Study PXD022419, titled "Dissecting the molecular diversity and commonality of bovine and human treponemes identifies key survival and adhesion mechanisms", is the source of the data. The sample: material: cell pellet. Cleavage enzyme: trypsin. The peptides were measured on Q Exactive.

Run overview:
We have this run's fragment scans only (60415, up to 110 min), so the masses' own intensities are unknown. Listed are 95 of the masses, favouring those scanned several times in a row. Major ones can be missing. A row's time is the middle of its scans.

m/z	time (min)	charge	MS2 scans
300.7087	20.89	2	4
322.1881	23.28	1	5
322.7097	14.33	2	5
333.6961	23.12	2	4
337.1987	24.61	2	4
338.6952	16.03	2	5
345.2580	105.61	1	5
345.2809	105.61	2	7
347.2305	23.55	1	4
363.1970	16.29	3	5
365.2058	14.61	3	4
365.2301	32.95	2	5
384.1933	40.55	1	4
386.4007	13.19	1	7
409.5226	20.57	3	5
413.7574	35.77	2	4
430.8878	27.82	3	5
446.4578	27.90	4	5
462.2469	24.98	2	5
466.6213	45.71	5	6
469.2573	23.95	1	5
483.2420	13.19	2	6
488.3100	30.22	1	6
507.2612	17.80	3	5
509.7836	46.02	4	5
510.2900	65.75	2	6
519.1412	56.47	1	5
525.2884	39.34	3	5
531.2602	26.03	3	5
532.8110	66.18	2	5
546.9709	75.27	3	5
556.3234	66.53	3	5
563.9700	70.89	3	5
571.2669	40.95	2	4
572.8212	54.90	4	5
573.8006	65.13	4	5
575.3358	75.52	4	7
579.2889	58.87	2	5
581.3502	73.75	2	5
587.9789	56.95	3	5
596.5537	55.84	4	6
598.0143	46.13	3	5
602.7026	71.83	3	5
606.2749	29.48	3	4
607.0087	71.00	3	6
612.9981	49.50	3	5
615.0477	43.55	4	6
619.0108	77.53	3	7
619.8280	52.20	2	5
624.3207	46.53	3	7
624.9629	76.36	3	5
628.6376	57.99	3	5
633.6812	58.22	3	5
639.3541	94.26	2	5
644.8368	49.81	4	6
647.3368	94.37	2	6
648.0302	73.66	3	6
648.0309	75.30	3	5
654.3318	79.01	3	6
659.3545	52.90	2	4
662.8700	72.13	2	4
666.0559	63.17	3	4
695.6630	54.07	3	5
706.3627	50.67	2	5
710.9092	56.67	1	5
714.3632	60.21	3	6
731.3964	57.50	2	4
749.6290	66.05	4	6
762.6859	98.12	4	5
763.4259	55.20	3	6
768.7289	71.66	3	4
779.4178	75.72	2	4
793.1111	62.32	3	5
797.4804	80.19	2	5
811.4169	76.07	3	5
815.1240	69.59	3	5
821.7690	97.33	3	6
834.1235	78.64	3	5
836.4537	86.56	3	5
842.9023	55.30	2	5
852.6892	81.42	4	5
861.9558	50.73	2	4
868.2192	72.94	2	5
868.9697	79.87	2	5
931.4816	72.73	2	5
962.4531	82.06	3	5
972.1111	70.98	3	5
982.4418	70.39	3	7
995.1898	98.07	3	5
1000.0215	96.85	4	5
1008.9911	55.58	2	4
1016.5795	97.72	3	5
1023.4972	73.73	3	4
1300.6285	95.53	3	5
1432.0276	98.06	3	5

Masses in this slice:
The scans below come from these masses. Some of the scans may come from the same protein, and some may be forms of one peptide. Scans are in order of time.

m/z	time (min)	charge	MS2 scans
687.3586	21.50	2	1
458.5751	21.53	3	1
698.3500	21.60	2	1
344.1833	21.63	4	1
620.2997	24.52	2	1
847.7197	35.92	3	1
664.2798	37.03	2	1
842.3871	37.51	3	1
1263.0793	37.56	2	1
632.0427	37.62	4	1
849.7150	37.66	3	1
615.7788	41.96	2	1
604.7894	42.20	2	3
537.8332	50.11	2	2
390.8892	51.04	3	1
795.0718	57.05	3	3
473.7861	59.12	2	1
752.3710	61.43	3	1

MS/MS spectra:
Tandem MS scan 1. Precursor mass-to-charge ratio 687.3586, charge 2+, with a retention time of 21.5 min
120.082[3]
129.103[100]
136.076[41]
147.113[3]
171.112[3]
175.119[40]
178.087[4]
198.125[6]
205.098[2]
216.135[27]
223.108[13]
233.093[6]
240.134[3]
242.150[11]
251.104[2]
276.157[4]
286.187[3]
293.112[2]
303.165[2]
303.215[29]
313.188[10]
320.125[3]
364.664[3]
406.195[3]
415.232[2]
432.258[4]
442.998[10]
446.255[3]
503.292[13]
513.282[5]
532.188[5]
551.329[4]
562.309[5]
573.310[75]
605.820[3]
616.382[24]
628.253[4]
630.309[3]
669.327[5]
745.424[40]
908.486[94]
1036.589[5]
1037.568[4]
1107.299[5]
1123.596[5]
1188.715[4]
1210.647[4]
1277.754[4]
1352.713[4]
Candidate sequences:
* YSSKYELAEKR 0.99
Ions assigned:
y7+ 908.486
Y immonium 136.076
y6+ 745.424
y1+ 175.119
y2+ 303.215
int. SK 216.135
y5+ 616.382
y4+ 503.292
a2+ 223.108
b2-H2O+ 233.093
int. SK-H2O 198.125
y8+ 1036.589
y9++ 562.309
y10+ 1210.647
y3+ 432.258
y2-NH3+ 286.187
b3-H2O+ 320.125
int. YE 293.112
y3-NH3+ 415.232
int. SSK 303.165
b2+ 251.104

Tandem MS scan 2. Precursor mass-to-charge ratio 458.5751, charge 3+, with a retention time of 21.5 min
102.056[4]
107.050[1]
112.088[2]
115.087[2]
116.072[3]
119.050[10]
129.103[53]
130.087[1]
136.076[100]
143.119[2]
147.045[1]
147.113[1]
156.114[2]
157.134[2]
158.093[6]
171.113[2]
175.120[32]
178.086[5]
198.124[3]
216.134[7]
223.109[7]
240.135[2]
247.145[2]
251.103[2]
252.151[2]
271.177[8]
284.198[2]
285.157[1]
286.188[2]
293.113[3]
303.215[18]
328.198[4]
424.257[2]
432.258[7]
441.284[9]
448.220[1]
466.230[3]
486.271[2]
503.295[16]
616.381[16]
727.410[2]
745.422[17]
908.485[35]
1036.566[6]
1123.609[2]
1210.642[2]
The same neutral mass as scan 1, at another charge and at about the same time. The peaks in common include scan 1's y1+, y2+, y3+, y4+, y5+, y6+, y7+ and y10+.
Candidate sequences:
* YSSKYELAEKR 0.99
Ions assigned:
Y immonium 136.076
y7+ 908.485
y1+ 175.120
y2+ 303.215
y6+ 745.422
y4+ 503.295
y5+ 616.381
a2+ 223.109
y3+ 432.258
int. SK 216.134
y1-NH3+ 158.093
E immonium 102.056
b4+ 466.230
int. YE 293.113
int. SK-H2O 198.124
b2+ 251.103
y10+ 1210.642
y2-NH3+ 286.188
y6-H2O+ 727.410
y9+ 1123.609
y4++ 252.151
y4-NH3+ 486.271
R-NH3 immonium 112.088
b4-H2O+ 448.220

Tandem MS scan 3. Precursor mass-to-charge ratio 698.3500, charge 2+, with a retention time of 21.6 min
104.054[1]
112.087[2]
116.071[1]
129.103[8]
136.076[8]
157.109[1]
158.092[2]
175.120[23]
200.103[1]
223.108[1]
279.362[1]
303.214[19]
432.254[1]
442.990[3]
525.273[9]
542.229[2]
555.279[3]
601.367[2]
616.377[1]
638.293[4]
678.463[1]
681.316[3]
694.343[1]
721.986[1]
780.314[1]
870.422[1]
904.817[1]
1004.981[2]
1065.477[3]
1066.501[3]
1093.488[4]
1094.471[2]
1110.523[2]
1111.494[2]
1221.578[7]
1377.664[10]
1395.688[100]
Candidate sequences:
* YSSKYELAEKR, carrying a sodium ion in place of a proton (+21.982 Da) at an undetermined site 0.40
Ions assigned:
prec+ 1395.688
y1+ 175.120
y2+ 303.214
Y immonium 136.076
b10+ 1221.578
b9+ 1093.488
y1-NH3+ 158.092
R-NH3 immonium 112.087
a2+ 223.108
b6+ 780.314
y3+ 432.254
y1-H2O+ 157.109
y5+ 616.377

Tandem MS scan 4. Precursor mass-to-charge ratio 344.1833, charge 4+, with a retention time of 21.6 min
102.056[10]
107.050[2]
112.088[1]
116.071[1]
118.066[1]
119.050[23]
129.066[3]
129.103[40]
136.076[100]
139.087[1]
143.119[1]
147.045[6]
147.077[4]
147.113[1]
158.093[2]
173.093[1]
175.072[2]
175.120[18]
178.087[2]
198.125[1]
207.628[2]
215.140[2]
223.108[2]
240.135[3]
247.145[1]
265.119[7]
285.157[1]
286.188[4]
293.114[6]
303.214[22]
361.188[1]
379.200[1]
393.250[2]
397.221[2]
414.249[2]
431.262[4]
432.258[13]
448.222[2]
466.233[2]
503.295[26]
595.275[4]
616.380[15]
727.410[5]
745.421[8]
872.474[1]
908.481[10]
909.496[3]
The same neutral mass as scan 2, at another charge and at about the same time. Recurring here: that scan's b4+, y1+, y2+, y3+, y4+, y5+, y6+ and y7+.
Candidate sequences:
* YSSKYELAEKR 0.99
Ions assigned:
Y immonium 136.076
y4+ 503.295
y2+ 303.214
y1+ 175.120
y5+ 616.380
y3+ 432.258
y7+ 908.481
E immonium 102.056
y6+ 745.421
int. YE-CO 265.119
int. YE 293.114
y6-H2O+ 727.410
int. SS-CO 147.077
y2-NH3+ 286.188
b4+ 466.233
y3-H2O+ 414.249
a2+ 223.108
y1-NH3+ 158.093
b4-H2O+ 448.222
y3-H2O++ 207.628
int. SS 175.072
int. SKY-H2O 361.188
R-NH3 immonium 112.088
int. SKY 379.200

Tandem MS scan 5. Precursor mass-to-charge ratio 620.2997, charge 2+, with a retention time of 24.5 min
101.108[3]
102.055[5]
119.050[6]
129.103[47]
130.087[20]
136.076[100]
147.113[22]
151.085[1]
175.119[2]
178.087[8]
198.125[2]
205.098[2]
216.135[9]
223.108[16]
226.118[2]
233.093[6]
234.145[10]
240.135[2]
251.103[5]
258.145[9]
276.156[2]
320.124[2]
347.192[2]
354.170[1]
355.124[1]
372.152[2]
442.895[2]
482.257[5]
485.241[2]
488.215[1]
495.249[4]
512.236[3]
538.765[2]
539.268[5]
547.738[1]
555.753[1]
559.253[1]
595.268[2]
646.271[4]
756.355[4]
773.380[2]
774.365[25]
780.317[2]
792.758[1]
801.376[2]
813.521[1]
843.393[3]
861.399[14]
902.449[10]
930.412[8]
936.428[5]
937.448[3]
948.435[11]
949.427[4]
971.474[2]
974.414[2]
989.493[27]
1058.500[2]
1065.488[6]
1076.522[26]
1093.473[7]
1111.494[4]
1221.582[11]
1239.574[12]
Against scan 1, the neutral mass is about 134.12 Da lighter. Shared peaks include that scan's b2+. Shifted by that mass, divided by the ion's charge: scan 1's y7+ to 774.365 (y6+ here), y9++ to 495.249 (y8++ here), y10+ to 1076.522 (y9+ here).
Candidate sequences:
* YSSKYELAEK with a sodium ion in place of a proton (+21.982 Da); the site is not settled 0.90
Ions assigned:
Y immonium 136.076
y1-H2O+ 129.103
y8+ 989.493
y9+ 1076.522
y6+ 774.365
y1+ 147.113
y1-NH3+ 130.087
a2+ 223.108
int. SK 216.135
y2-H2O+ 258.145
b9+ 1093.473
a9+ 1065.488
b2-H2O+ 233.093
E immonium 102.055
b2+ 251.103
y6-H2O+ 756.355
y8++ 495.249
K immonium 101.108
y8-H2O+ 971.474
int. SK-H2O 198.125
y3+ 347.192
b6+ 780.317
y9++ 538.765
y2+ 276.156
b3-H2O+ 320.124

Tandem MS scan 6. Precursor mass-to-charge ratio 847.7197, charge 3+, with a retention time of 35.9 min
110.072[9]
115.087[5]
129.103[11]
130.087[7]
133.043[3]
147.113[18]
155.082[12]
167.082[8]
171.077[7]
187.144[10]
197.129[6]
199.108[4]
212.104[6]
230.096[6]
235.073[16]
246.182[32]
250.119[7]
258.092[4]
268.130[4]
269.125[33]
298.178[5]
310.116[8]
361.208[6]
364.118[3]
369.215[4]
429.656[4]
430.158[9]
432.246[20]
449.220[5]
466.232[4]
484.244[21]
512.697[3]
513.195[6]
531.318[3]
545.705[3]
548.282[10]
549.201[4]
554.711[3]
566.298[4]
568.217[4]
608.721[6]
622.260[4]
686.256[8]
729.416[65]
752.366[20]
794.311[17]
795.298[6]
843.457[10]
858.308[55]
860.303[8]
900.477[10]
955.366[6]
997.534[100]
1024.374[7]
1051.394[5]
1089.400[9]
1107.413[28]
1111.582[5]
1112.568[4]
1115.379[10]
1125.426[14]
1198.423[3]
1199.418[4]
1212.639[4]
Candidate sequences:
* M[Oxidation]SENAHGDPC[Carbamidomethyl]TLTNPGNPTVADVK 0.99
Ions assigned:
y10+ 997.534
y7+ 729.416
b8+ 858.308
int. NPG 269.125
y2+ 246.182
int. PTVAD 484.244
y4+ 432.246
y1+ 147.113
b8-CH4SO+ 794.311
b2+ 235.073
int. PG 155.082
y1-H2O+ 129.103
y8+ 843.457
y9+ 900.477
b10+ 1115.379
H immonium 110.072
b6+ 686.256
int. HGD 310.116
b2-CH4SO+ 171.077
y1-NH3+ 130.087
b9+ 955.366
b11++ 608.721
y3+ 361.208
int. NP 212.104
int. PC[Carbamidomethyl]-CO 230.096
y11+ 1111.582
int. PTV 298.178
b10-CH4SO+ 1051.394
int. PGNPTV 566.298
b11-NH3+ 1199.418
b6-CH4SO+ 622.260
b5+ 549.201
int. PTVA 369.215
int. PT 199.108
y12+ 1212.639
b8++ 429.656
int. PC[Carbamidomethyl] 258.092
y5+ 531.318
C(cam) immonium 133.043
b11-H2O+ 1198.423
b3+ 364.118

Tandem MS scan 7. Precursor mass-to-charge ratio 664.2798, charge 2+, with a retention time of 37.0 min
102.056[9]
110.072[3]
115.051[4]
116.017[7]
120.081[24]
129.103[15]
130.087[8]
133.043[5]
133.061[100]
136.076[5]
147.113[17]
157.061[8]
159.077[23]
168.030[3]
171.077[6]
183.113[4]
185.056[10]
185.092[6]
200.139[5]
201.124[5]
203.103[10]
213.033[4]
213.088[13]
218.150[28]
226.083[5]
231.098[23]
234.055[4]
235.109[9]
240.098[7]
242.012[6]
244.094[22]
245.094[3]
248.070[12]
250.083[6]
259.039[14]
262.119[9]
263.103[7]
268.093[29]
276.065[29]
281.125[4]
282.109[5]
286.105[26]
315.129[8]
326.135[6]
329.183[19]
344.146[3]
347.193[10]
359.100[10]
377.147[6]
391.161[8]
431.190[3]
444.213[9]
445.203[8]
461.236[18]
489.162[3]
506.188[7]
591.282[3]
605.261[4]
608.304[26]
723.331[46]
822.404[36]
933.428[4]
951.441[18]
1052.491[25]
Candidate sequences:
* DC[Carbamidomethyl]TEVDFNEAK 0.99
Ions assigned:
y6+ 723.331
y7+ 822.404
b2+ 276.065
y2+ 218.150
y5+ 608.304
y9+ 1052.491
F immonium 120.081
int. TE 231.098
int. NE 244.094
y3-H2O+ 329.183
y8+ 951.441
y4+ 461.236
y1+ 147.113
y1-H2O+ 129.103
int. TE-H2O 213.088
a2+ 248.070
y3+ 347.193
b3-H2O+ 359.100
int. TE-CO 203.103
y4-NH3+ 444.213
int. FN 262.119
int. DF-CO 235.109
E immonium 102.056
y1-NH3+ 130.087
int. FNE 391.161
int. NEA 315.129
int. DF 263.103
int. DFNE 506.188
int. EVD-H2O 326.135
int. DFN 377.147
y2-NH3+ 201.124
int. NE-H2O 226.083
y2-H2O+ 200.139
C(cam) immonium 133.043
y8-H2O+ 933.428
int. EVD 344.146
y5-NH3+ 591.282
int. NE iso1 245.094

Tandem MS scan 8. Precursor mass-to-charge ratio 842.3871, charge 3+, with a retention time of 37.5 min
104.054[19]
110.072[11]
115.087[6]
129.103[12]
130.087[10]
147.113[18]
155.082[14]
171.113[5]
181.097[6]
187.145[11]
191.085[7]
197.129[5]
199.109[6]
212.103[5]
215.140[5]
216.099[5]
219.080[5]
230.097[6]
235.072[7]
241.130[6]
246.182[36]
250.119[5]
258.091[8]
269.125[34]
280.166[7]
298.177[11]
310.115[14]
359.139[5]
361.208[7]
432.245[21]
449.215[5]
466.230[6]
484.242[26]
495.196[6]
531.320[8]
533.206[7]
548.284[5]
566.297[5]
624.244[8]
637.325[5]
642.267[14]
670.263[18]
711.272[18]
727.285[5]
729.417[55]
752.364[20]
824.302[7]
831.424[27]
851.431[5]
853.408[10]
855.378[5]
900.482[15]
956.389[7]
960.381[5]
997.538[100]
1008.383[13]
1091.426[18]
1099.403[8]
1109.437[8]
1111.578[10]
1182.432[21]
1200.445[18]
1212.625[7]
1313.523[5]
Relative to scan 6, the neutral mass is about 16.00 Da lighter. The peaks in common include that scan's y3+, y4+, y5+, y7+, y9+, y10+, y11+ and y12+. Shifted by that mass: scan 6's b2+ to 219.080, b5+ to 533.206, b6+ to 670.263, b10+ to 1099.403.
Candidate sequences:
* MSENAHGDPC[Carbamidomethyl]TLTNPGNPTVADVK 0.99
Ions assigned:
y10+ 997.538
y7+ 729.417
y2+ 246.182
int. NPG 269.125
int. PTVAD 484.242
b11-H2O+ 1182.432
y4+ 432.245
M immonium 104.054
b11+ 1200.445
y1+ 147.113
b6+ 670.263
y9+ 900.482
a6+ 642.267
int. HGD 310.115
int. PG 155.082
y1-H2O+ 129.103
int. PTV 298.177
H immonium 110.072
int. TL-CO 187.145
y1-NH3+ 130.087
y11+ 1111.578
y5+ 531.320
b10+ 1099.403
int. PC[Carbamidomethyl] 258.091
int. PTV-H2O 280.166
a2+ 191.085
b8-H2O+ 824.302
y12+ 1212.625
b5+ 533.206
y3+ 361.208
int. PT 199.109
int. PT-H2O 181.097
int. PC[Carbamidomethyl]-CO 230.097
b7+ 727.285
int. PGNPTV 566.297
int. TL 215.140
int. TL-H2O 197.129
int. PC[Carbamidomethyl]T 359.139
int. NP 212.103
int. TN 216.099
b12+ 1313.523
b2+ 219.080
int. VA 171.113

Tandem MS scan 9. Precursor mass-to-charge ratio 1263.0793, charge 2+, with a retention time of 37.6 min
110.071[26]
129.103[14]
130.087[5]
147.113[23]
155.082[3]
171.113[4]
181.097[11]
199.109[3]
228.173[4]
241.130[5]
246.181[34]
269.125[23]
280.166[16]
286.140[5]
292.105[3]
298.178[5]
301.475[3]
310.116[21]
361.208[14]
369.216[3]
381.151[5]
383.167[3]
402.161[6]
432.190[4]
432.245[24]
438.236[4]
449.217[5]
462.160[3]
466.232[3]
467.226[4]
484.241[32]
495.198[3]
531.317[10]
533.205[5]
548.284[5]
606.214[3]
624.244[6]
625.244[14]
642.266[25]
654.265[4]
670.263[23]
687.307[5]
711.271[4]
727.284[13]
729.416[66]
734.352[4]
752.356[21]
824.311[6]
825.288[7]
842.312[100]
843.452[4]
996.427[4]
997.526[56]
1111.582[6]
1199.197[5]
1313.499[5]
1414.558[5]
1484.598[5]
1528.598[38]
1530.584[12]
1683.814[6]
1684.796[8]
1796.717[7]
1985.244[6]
The same neutral mass as scan 8, at another charge and at about the same time. The peaks in common include scan 8's y1+, y2+, y3+, y4+, y5+, y7+, y10+ and y11+.
Candidate sequences:
* MSENAHGDPC[Carbamidomethyl]TLTNPGNPTVADVK 0.99
Ions assigned:
b8+ 842.312
y7+ 729.416
y10+ 997.526
b14+ 1528.598
y2+ 246.181
int. PTVAD 484.241
H immonium 110.071
a6+ 642.266
y4+ 432.245
b6+ 670.263
int. NPG 269.125
y1+ 147.113
int. HGD 310.116
int. PTV-H2O 280.166
y1-H2O+ 129.103
y3+ 361.208
b7+ 727.284
int. PT-H2O 181.097
y5+ 531.317
b8-NH3+ 825.288
b17+ 1796.717
b8-H2O+ 824.311
y16+ 1683.814
y11+ 1111.582
int. SENA 402.161
int. VAD 286.140
y1-NH3+ 130.087
b12+ 1313.499
int. AHGD 381.151
b5+ 533.205
int. PTV 298.178
b13+ 1414.558
int. VA 171.113
y8+ 843.452
int. PGNPT 467.226
y2-H2O+ 228.173
b4+ 462.160
int. PT 199.109
int. PG 155.082
int. NPGN 383.167

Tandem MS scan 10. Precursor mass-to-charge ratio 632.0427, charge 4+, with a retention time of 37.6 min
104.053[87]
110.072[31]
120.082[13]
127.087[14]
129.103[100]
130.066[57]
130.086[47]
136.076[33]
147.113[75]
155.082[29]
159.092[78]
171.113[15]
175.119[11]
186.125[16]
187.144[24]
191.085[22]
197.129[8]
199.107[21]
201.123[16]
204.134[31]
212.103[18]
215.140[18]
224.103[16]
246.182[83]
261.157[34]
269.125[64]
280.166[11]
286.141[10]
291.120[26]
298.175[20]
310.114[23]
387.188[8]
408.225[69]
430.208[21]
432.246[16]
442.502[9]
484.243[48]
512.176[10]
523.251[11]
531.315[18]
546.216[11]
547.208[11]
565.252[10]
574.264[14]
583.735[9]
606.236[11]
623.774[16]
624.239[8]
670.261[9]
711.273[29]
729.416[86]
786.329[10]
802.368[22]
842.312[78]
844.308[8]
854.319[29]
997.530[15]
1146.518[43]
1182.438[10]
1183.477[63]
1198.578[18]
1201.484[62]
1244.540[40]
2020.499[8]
The same neutral mass as scan 8, at another charge and at about the same time. The peaks in common include scan 8's b6+, y1+, y2+, y4+, y5+, y7+ and y10+.
Candidate sequences:
* MSENAHGDPC[Carbamidomethyl]TLTNPGNPTVADVK 0.90
Ions assigned:
y1-H2O+ 129.103
M immonium 104.053
y7+ 729.416
y2+ 246.182
b8+ 842.312
y1+ 147.113
int. NPG 269.125
int. PTVAD 484.243
y1-NH3+ 130.086
H immonium 110.072
int. HGD 310.114
a2+ 191.085
int. PTV 298.175
y5+ 531.315
y4+ 432.246
y10+ 997.530
int. PTV-H2O 280.166
b11-H2O+ 1182.438
int. VAD 286.141
b6+ 670.261
int. TVAD 387.188

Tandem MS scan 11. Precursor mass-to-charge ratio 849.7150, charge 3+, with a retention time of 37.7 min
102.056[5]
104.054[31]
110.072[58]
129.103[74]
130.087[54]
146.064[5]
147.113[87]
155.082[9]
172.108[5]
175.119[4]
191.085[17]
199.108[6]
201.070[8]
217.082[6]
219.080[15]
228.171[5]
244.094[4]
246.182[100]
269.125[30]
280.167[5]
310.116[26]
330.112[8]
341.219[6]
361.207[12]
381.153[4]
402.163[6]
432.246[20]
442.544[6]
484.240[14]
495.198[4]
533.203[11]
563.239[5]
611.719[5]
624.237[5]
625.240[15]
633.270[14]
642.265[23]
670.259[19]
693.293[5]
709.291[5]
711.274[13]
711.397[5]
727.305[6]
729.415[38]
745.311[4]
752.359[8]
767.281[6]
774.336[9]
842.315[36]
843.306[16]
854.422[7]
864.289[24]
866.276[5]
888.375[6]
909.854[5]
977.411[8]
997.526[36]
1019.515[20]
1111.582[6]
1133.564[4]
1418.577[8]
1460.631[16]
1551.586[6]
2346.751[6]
Against scan 9, this peptide measures about 21.98 Da heavier. Shared peaks include scan 9's b6+, y1+, y2+, y3+, y4+, y7+, y10+ and y11+. Shifted by that mass: scan 9's b8+ to 864.289.
Candidate sequences:
* MSENAHGDPC[Carbamidomethyl]TLTNPGNPTVADVK and a sodium ion in place of a proton (+21.982 Da), position not fixed by the fragments 0.90
Ions assigned:
y2+ 246.182
y1+ 147.113
y1-H2O+ 129.103
H immonium 110.072
y1-NH3+ 130.087
y7+ 729.415
y10+ 997.526
M immonium 104.054
int. NPG 269.125
b8+ 864.289
a6+ 642.265
y4+ 432.246
b6+ 670.259
a2+ 191.085
b2+ 219.080
int. PTVAD 484.240
y3+ 361.207
b5+ 533.203
int. PG 155.082
b2-H2O+ 201.070
b3-H2O+ 330.112
b14-NH3++ 767.281
int. SE 217.082
int. PT 199.108
int. SENA 402.163
y11+ 1111.582
y2-H2O+ 228.171
b11++ 611.719
y7-H2O+ 711.397
E immonium 102.056
b17++ 909.854
int. EN 244.094

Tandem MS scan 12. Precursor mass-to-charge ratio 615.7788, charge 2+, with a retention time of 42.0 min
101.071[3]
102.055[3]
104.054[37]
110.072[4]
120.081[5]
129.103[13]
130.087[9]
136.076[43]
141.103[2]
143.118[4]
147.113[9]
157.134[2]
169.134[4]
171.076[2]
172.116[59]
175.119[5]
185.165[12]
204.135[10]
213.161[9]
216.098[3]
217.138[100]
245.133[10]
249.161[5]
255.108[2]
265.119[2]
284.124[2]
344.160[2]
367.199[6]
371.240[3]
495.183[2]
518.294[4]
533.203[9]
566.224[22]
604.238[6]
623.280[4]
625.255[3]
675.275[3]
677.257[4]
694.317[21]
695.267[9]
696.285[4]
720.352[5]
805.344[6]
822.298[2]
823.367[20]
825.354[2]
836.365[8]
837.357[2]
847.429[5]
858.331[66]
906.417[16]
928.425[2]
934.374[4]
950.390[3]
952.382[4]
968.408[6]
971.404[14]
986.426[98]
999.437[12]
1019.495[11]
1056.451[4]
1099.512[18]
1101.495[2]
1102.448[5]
Candidate sequences: unknown

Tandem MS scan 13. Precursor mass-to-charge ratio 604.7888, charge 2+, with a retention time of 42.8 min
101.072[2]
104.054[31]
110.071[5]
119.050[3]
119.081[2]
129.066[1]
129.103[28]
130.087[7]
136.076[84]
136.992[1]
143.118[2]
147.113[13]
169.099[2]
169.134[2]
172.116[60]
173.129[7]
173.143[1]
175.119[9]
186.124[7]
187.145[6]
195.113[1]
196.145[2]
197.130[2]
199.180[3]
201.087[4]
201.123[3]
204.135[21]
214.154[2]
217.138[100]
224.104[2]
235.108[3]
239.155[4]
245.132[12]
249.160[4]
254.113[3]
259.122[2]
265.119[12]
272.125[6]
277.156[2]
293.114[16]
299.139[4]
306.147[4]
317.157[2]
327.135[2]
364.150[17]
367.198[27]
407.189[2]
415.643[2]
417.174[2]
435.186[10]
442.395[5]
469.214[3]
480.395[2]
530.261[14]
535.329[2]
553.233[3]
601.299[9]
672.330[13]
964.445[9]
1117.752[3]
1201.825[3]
Candidate sequences:
* MIYEAAYYGK 0.99
Ions assigned:
a2+ 217.138
Y immonium 136.076
M immonium 104.054
y1-H2O+ 129.103
y3+ 367.198
y2+ 204.135
int. YEA 364.150
int. YE 293.114
y4+ 530.261
y1+ 147.113
y6+ 672.330
b2+ 245.132
int. YE-CO 265.119
int. YEAA 435.186
y8+ 964.445
y5+ 601.299
y2-H2O+ 186.124
y1-NH3+ 130.087
int. EAA 272.125
int. AAY 306.147
int. YY-CO 299.139
int. IY-CO 249.160
int. EA 201.087
int. EAA-H2O 254.113
int. AY 235.108
int. YY 327.135
int. IY 277.156

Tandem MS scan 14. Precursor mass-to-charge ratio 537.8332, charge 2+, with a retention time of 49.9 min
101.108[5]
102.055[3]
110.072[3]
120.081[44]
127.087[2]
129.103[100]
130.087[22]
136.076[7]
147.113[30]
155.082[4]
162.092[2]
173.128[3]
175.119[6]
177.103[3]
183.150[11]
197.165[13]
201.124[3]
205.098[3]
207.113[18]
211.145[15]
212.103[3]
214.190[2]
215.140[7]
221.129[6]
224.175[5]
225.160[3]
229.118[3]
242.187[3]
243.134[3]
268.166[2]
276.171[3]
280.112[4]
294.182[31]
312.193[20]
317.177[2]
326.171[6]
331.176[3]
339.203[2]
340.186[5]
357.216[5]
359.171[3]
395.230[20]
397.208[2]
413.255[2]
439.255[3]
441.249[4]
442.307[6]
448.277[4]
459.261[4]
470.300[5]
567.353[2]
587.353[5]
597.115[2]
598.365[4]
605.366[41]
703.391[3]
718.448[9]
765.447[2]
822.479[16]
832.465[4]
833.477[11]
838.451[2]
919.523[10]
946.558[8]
Candidate sequences:
* KLDIPLTFK 0.99
Ions assigned:
y1-H2O+ 129.103
F immonium 120.081
y5+ 605.366
y2+ 294.182
y1+ 147.113
y1-NH3+ 130.087
y3+ 395.230
int. PLT 312.193
int. IP 211.145
int. IP-CO 183.150
y7+ 833.477
y6+ 718.448
y8+ 946.558
int. LT 215.140
a4+ 442.307
int. DIP 326.171
b4+ 470.300
b3-NH3+ 340.186
a1+ 101.108
y5-H2O+ 587.353
b2-H2O+ 224.175
b3+ 357.216
int. PLTF 459.261
int. LDIP 439.255
int. LD-CO 201.124
y2-H2O+ 276.171
b2-NH3+ 225.160
b2+ 242.187
int. LD 229.118
a2+ 214.190
b5+ 567.353
b3-H2O+ 339.203

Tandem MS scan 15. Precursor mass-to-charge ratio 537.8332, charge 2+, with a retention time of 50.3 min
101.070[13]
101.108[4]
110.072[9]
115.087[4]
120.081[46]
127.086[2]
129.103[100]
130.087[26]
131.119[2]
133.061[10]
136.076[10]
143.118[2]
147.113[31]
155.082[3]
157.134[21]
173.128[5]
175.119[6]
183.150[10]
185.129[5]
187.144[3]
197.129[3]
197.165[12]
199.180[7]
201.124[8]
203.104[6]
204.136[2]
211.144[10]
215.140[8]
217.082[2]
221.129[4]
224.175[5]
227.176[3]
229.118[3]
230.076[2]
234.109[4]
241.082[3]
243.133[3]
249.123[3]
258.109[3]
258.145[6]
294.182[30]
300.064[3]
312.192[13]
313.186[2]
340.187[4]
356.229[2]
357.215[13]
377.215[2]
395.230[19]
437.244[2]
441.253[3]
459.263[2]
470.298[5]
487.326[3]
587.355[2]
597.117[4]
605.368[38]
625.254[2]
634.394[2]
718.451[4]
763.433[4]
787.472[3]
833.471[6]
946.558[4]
The same precursor as scan 14 and at about the same time. The peaks in common include scan 14's b4+, y1+, y2+, y3+, y5+, y6+, y7+ and y8+.
Candidate sequences:
* KLDIPLTFK 0.99
Ions assigned:
y1-H2O+ 129.103
F immonium 120.081
y5+ 605.368
y1+ 147.113
y2+ 294.182
y1-NH3+ 130.087
y3+ 395.230
b3+ 357.215
int. PLT 312.192
int. IP-CO 183.150
int. IP 211.144
int. LD-CO 201.124
int. LT 215.140
y7+ 833.471
b4+ 470.298
b2-H2O+ 224.175
int. TF-CO 221.129
y6+ 718.451
y8+ 946.558
a1+ 101.108
b3-NH3+ 340.187
int. LT-H2O 197.129
int. LD 229.118
int. TF 249.123
int. LT-CO 187.144
y5-H2O+ 587.355
y3-H2O+ 377.215
int. PLTF 459.263
Another precursor seems to contribute: ALQEFLQVK/2 at m/z 538.31, with b2+ 185.129, b3+ 313.186, y4+ 487.326, y5+ 634.394, y6+ 763.433

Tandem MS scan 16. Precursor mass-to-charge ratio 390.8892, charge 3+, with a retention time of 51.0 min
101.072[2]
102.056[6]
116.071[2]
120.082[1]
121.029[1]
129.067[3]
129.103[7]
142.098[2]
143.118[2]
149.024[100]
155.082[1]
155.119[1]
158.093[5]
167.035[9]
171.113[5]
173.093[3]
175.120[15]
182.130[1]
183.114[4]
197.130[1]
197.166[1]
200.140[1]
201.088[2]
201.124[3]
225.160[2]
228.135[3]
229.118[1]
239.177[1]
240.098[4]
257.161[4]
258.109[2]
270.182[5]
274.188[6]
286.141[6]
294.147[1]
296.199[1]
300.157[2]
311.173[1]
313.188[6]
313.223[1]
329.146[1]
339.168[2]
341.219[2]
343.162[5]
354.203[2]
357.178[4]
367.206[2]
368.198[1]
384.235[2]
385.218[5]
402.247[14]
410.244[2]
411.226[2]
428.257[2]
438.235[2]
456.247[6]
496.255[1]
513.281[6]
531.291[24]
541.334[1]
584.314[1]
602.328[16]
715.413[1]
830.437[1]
Candidate sequences:
* LGVADIAEQVR 0.99
Ions assigned:
y4+ 531.291
y5+ 602.328
y1+ 175.120
y3+ 402.247
y4-H2O+ 513.281
y2+ 274.188
b5+ 456.247
int. VAD 286.141
E immonium 102.056
y1-NH3+ 158.093
b3+ 270.182
int. GVAD 343.162
b2+ 171.113
y2-NH3+ 257.161
int. EQV 357.178
int. GVA 228.135
int. EQV-H2O 339.168
Q immonium 101.072
int. ADI 300.157
b4+ 341.219
a2+ 143.118
b5-H2O+ 438.235
y3-H2O+ 384.235
y6+ 715.413
int. AEQ 329.146
y7+ 830.437
a4+ 313.223
y5-H2O+ 584.314

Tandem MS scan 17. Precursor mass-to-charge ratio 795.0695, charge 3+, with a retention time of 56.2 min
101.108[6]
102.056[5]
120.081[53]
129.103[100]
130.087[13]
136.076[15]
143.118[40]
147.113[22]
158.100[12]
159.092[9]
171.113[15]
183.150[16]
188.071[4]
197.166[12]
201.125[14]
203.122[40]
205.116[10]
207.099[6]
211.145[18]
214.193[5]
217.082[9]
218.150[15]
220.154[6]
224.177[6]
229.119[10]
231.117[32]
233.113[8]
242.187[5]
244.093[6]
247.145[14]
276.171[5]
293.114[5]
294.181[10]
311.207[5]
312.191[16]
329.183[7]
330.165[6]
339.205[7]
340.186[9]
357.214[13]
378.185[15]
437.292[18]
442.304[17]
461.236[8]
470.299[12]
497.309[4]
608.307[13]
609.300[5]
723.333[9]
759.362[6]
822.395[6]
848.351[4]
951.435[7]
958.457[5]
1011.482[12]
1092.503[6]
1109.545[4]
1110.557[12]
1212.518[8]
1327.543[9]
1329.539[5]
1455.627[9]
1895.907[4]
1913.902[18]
Against scan 7, this peptide measures about 1055.64 Da heavier. Shared peaks include that scan's y1+, y2+, y4+, y5+, y6+, y7+ and y8+.
Candidate sequences:
* KLDIPLTFKDC[Carbamidomethyl]TEVDFNEAK 0.99
Ions assigned:
y1-H2O+ 129.103
F immonium 120.081
y1+ 147.113
y16+ 1913.902
a4+ 442.304
int. PLT 312.191
y2+ 218.150
y2-NH3+ 201.125
y5+ 608.307
b3+ 357.214
y1-NH3+ 130.087
b4+ 470.299
int. PLT-H2O 294.181
y11+ 1327.543
y6+ 723.333
b3-NH3+ 340.186
y10+ 1212.518
y4+ 461.236
b3-H2O+ 339.205
y3-H2O+ 329.183
y8+ 951.435
y7+ 822.395
a1+ 101.108
b2-H2O+ 224.177
y3-NH3+ 330.165
b2+ 242.187
a2+ 214.193
E immonium 102.056
y16-H2O+ 1895.907

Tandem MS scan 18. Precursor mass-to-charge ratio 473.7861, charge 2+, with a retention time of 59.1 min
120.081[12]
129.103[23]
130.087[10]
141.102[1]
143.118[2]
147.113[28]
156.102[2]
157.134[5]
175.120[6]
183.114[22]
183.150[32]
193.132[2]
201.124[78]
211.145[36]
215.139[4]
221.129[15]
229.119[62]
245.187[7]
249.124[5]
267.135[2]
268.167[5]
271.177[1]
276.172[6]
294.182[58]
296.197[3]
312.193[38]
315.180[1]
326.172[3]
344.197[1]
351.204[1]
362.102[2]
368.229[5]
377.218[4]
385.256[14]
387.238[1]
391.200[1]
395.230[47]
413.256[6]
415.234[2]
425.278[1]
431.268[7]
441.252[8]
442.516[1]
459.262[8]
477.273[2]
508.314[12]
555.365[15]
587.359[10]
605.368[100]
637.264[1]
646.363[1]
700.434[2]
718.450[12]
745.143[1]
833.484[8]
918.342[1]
Relative to scan 14, the neutral mass is about 128.09 Da lighter. The peaks in common include that scan's y1+, y2+, y3+, y5+, y6+ and y7+. Shifted by that mass: that scan's b3+ to 229.119 (b2+ here).
Candidate sequences:
* LDIPLTFK 0.99
Ions assigned:
y5+ 605.368
a2+ 201.124
b2+ 229.119
y2+ 294.182
y3+ 395.230
int. PLT 312.193
int. IP 211.145
int. IP-CO 183.150
y1+ 147.113
y1-H2O+ 129.103
int. TF-CO 221.129
y4+ 508.314
y6+ 718.450
F immonium 120.081
y1-NH3+ 130.087
y5-H2O+ 587.359
y7+ 833.484
int. PLTF 459.262
int. TF 249.124
int. LT 215.139
y3-H2O+ 377.218
int. DIP 326.172
int. IPLT 425.278
Another precursor seems to contribute: FKDMDLIGIPIR/3 at m/z 473.27, with y1+ 175.120, b2+ 276.172, y3+ 385.256, b3+ 391.200, y5+ 555.365, b5+ 637.264

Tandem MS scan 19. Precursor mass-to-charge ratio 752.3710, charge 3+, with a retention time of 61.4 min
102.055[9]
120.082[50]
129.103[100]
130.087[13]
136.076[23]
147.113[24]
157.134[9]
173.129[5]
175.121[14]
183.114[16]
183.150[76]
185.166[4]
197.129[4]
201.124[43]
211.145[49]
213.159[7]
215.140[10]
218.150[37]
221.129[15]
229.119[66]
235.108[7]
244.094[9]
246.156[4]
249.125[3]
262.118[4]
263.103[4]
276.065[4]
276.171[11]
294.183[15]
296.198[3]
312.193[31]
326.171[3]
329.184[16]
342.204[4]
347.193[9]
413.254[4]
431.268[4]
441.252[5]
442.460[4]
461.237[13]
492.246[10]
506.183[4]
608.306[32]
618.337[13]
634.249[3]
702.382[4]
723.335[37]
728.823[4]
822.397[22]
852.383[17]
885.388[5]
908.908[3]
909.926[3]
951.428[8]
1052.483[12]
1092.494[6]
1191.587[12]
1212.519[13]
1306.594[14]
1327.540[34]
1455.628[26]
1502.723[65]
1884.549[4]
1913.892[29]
Compared with scan 17, the neutral mass is about 128.10 Da lighter. Shared peaks include scan 17's y4+, y5+, y6+, y7+, y8+, y10+, y11+ and y16+. Moved by the same mass: scan 17's b3+ to 229.119 (b2+ here), b4+ to 342.204 (b3+ here).
Candidate sequences:
* LDIPLTFKDC[Carbamidomethyl]TEVDFNEAK 0.99
Ions assigned:
y1-H2O+ 129.103
int. IP-CO 183.150
b2+ 229.119
F immonium 120.082
int. IP 211.145
a2+ 201.124
y6+ 723.335
y2+ 218.150
y11+ 1327.540
y5+ 608.306
int. PLT 312.193
y16+ 1913.892
y12+ 1455.628
y1+ 147.113
y7+ 822.397
y14++ 852.383
y3-H2O+ 329.184
int. PLT-H2O 294.183
int. TF-CO 221.129
y4+ 461.237
y1-NH3+ 130.087
y10+ 1212.519
y9+ 1052.483
int. FK 276.171
int. LT 215.140
int. TFKD 492.246
y3+ 347.193
int. NE 244.094
E immonium 102.055
y8+ 951.428
int. DF-CO 235.108
int. PLTFKD 702.382
int. DC[Carbamidomethyl] 276.065
int. FN 262.118
int. DF 263.103
int. LT-H2O 197.129
b3+ 342.204
int. DIP 326.171
y15++ 908.908
int. TF 249.125

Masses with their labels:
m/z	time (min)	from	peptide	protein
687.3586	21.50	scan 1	YSSKYELAEKR	Iron-containing alcohol dehydrogenase (A0AAE6IT57)
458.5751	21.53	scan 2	YSSKYELAEKR	Iron-containing alcohol dehydrogenase (A0AAE6IT57)
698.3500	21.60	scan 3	YSSKYELAEKR and a sodium ion in place of a proton (+21.982 Da), position not fixed by the fragments (only a guess)	Iron-containing alcohol dehydrogenase (A0AAE6IT57), if the peptide is right
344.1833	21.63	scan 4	YSSKYELAEKR	Iron-containing alcohol dehydrogenase (A0AAE6IT57)
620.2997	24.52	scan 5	YSSKYELAEK and a sodium ion in place of a proton (+21.982 Da), position not fixed by the fragments	Iron-containing alcohol dehydrogenase (A0AAE6IT57)
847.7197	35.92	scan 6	M[Oxidation]SENAHGDPC[Carbamidomethyl]TLTNPGNPTVADVK	Iron-containing alcohol dehydrogenase (A0AAE6IT57)
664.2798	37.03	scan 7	DC[Carbamidomethyl]TEVDFNEAK	Iron-containing alcohol dehydrogenase (A0AAE6IT57)
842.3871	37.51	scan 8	MSENAHGDPC[Carbamidomethyl]TLTNPGNPTVADVK	Iron-containing alcohol dehydrogenase (A0AAE6IT57)
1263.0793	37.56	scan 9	MSENAHGDPC[Carbamidomethyl]TLTNPGNPTVADVK	Iron-containing alcohol dehydrogenase (A0AAE6IT57)
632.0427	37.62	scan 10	MSENAHGDPC[Carbamidomethyl]TLTNPGNPTVADVK	Iron-containing alcohol dehydrogenase (A0AAE6IT57)
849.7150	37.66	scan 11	MSENAHGDPC[Carbamidomethyl]TLTNPGNPTVADVK with a sodium ion in place of a proton (+21.982 Da) (unlocalised)	Iron-containing alcohol dehydrogenase (A0AAE6IT57)
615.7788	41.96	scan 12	not assigned	-
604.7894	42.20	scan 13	MIYEAAYYGK	Iron-containing alcohol dehydrogenase (A0AAE6IT57)
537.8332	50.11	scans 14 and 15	KLDIPLTFK	Iron-containing alcohol dehydrogenase (A0AAE6IT57)
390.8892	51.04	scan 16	LGVADIAEQVR	Iron-containing alcohol dehydrogenase (A0AAE6IT57)
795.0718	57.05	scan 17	KLDIPLTFKDC[Carbamidomethyl]TEVDFNEAK	Iron-containing alcohol dehydrogenase (A0AAE6IT57)
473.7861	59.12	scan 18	LDIPLTFK	Iron-containing alcohol dehydrogenase (A0AAE6IT57)
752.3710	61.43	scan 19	LDIPLTFKDC[Carbamidomethyl]TEVDFNEAK	Iron-containing alcohol dehydrogenase (A0AAE6IT57)

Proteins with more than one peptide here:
- Scans 1, 2, 4, 5, 6, 7, 8, 9, 10, 11, 13, 14, 15, 16, 17, 18 and 19: 10 peptides of Iron-containing alcohol dehydrogenase (FUT82_07395, A0AAE6IT57, Treponema phagedenis). These scans cover residues 295-316, 321-340 and 348-381 of its 384 residues. Scan 3 may belong here too.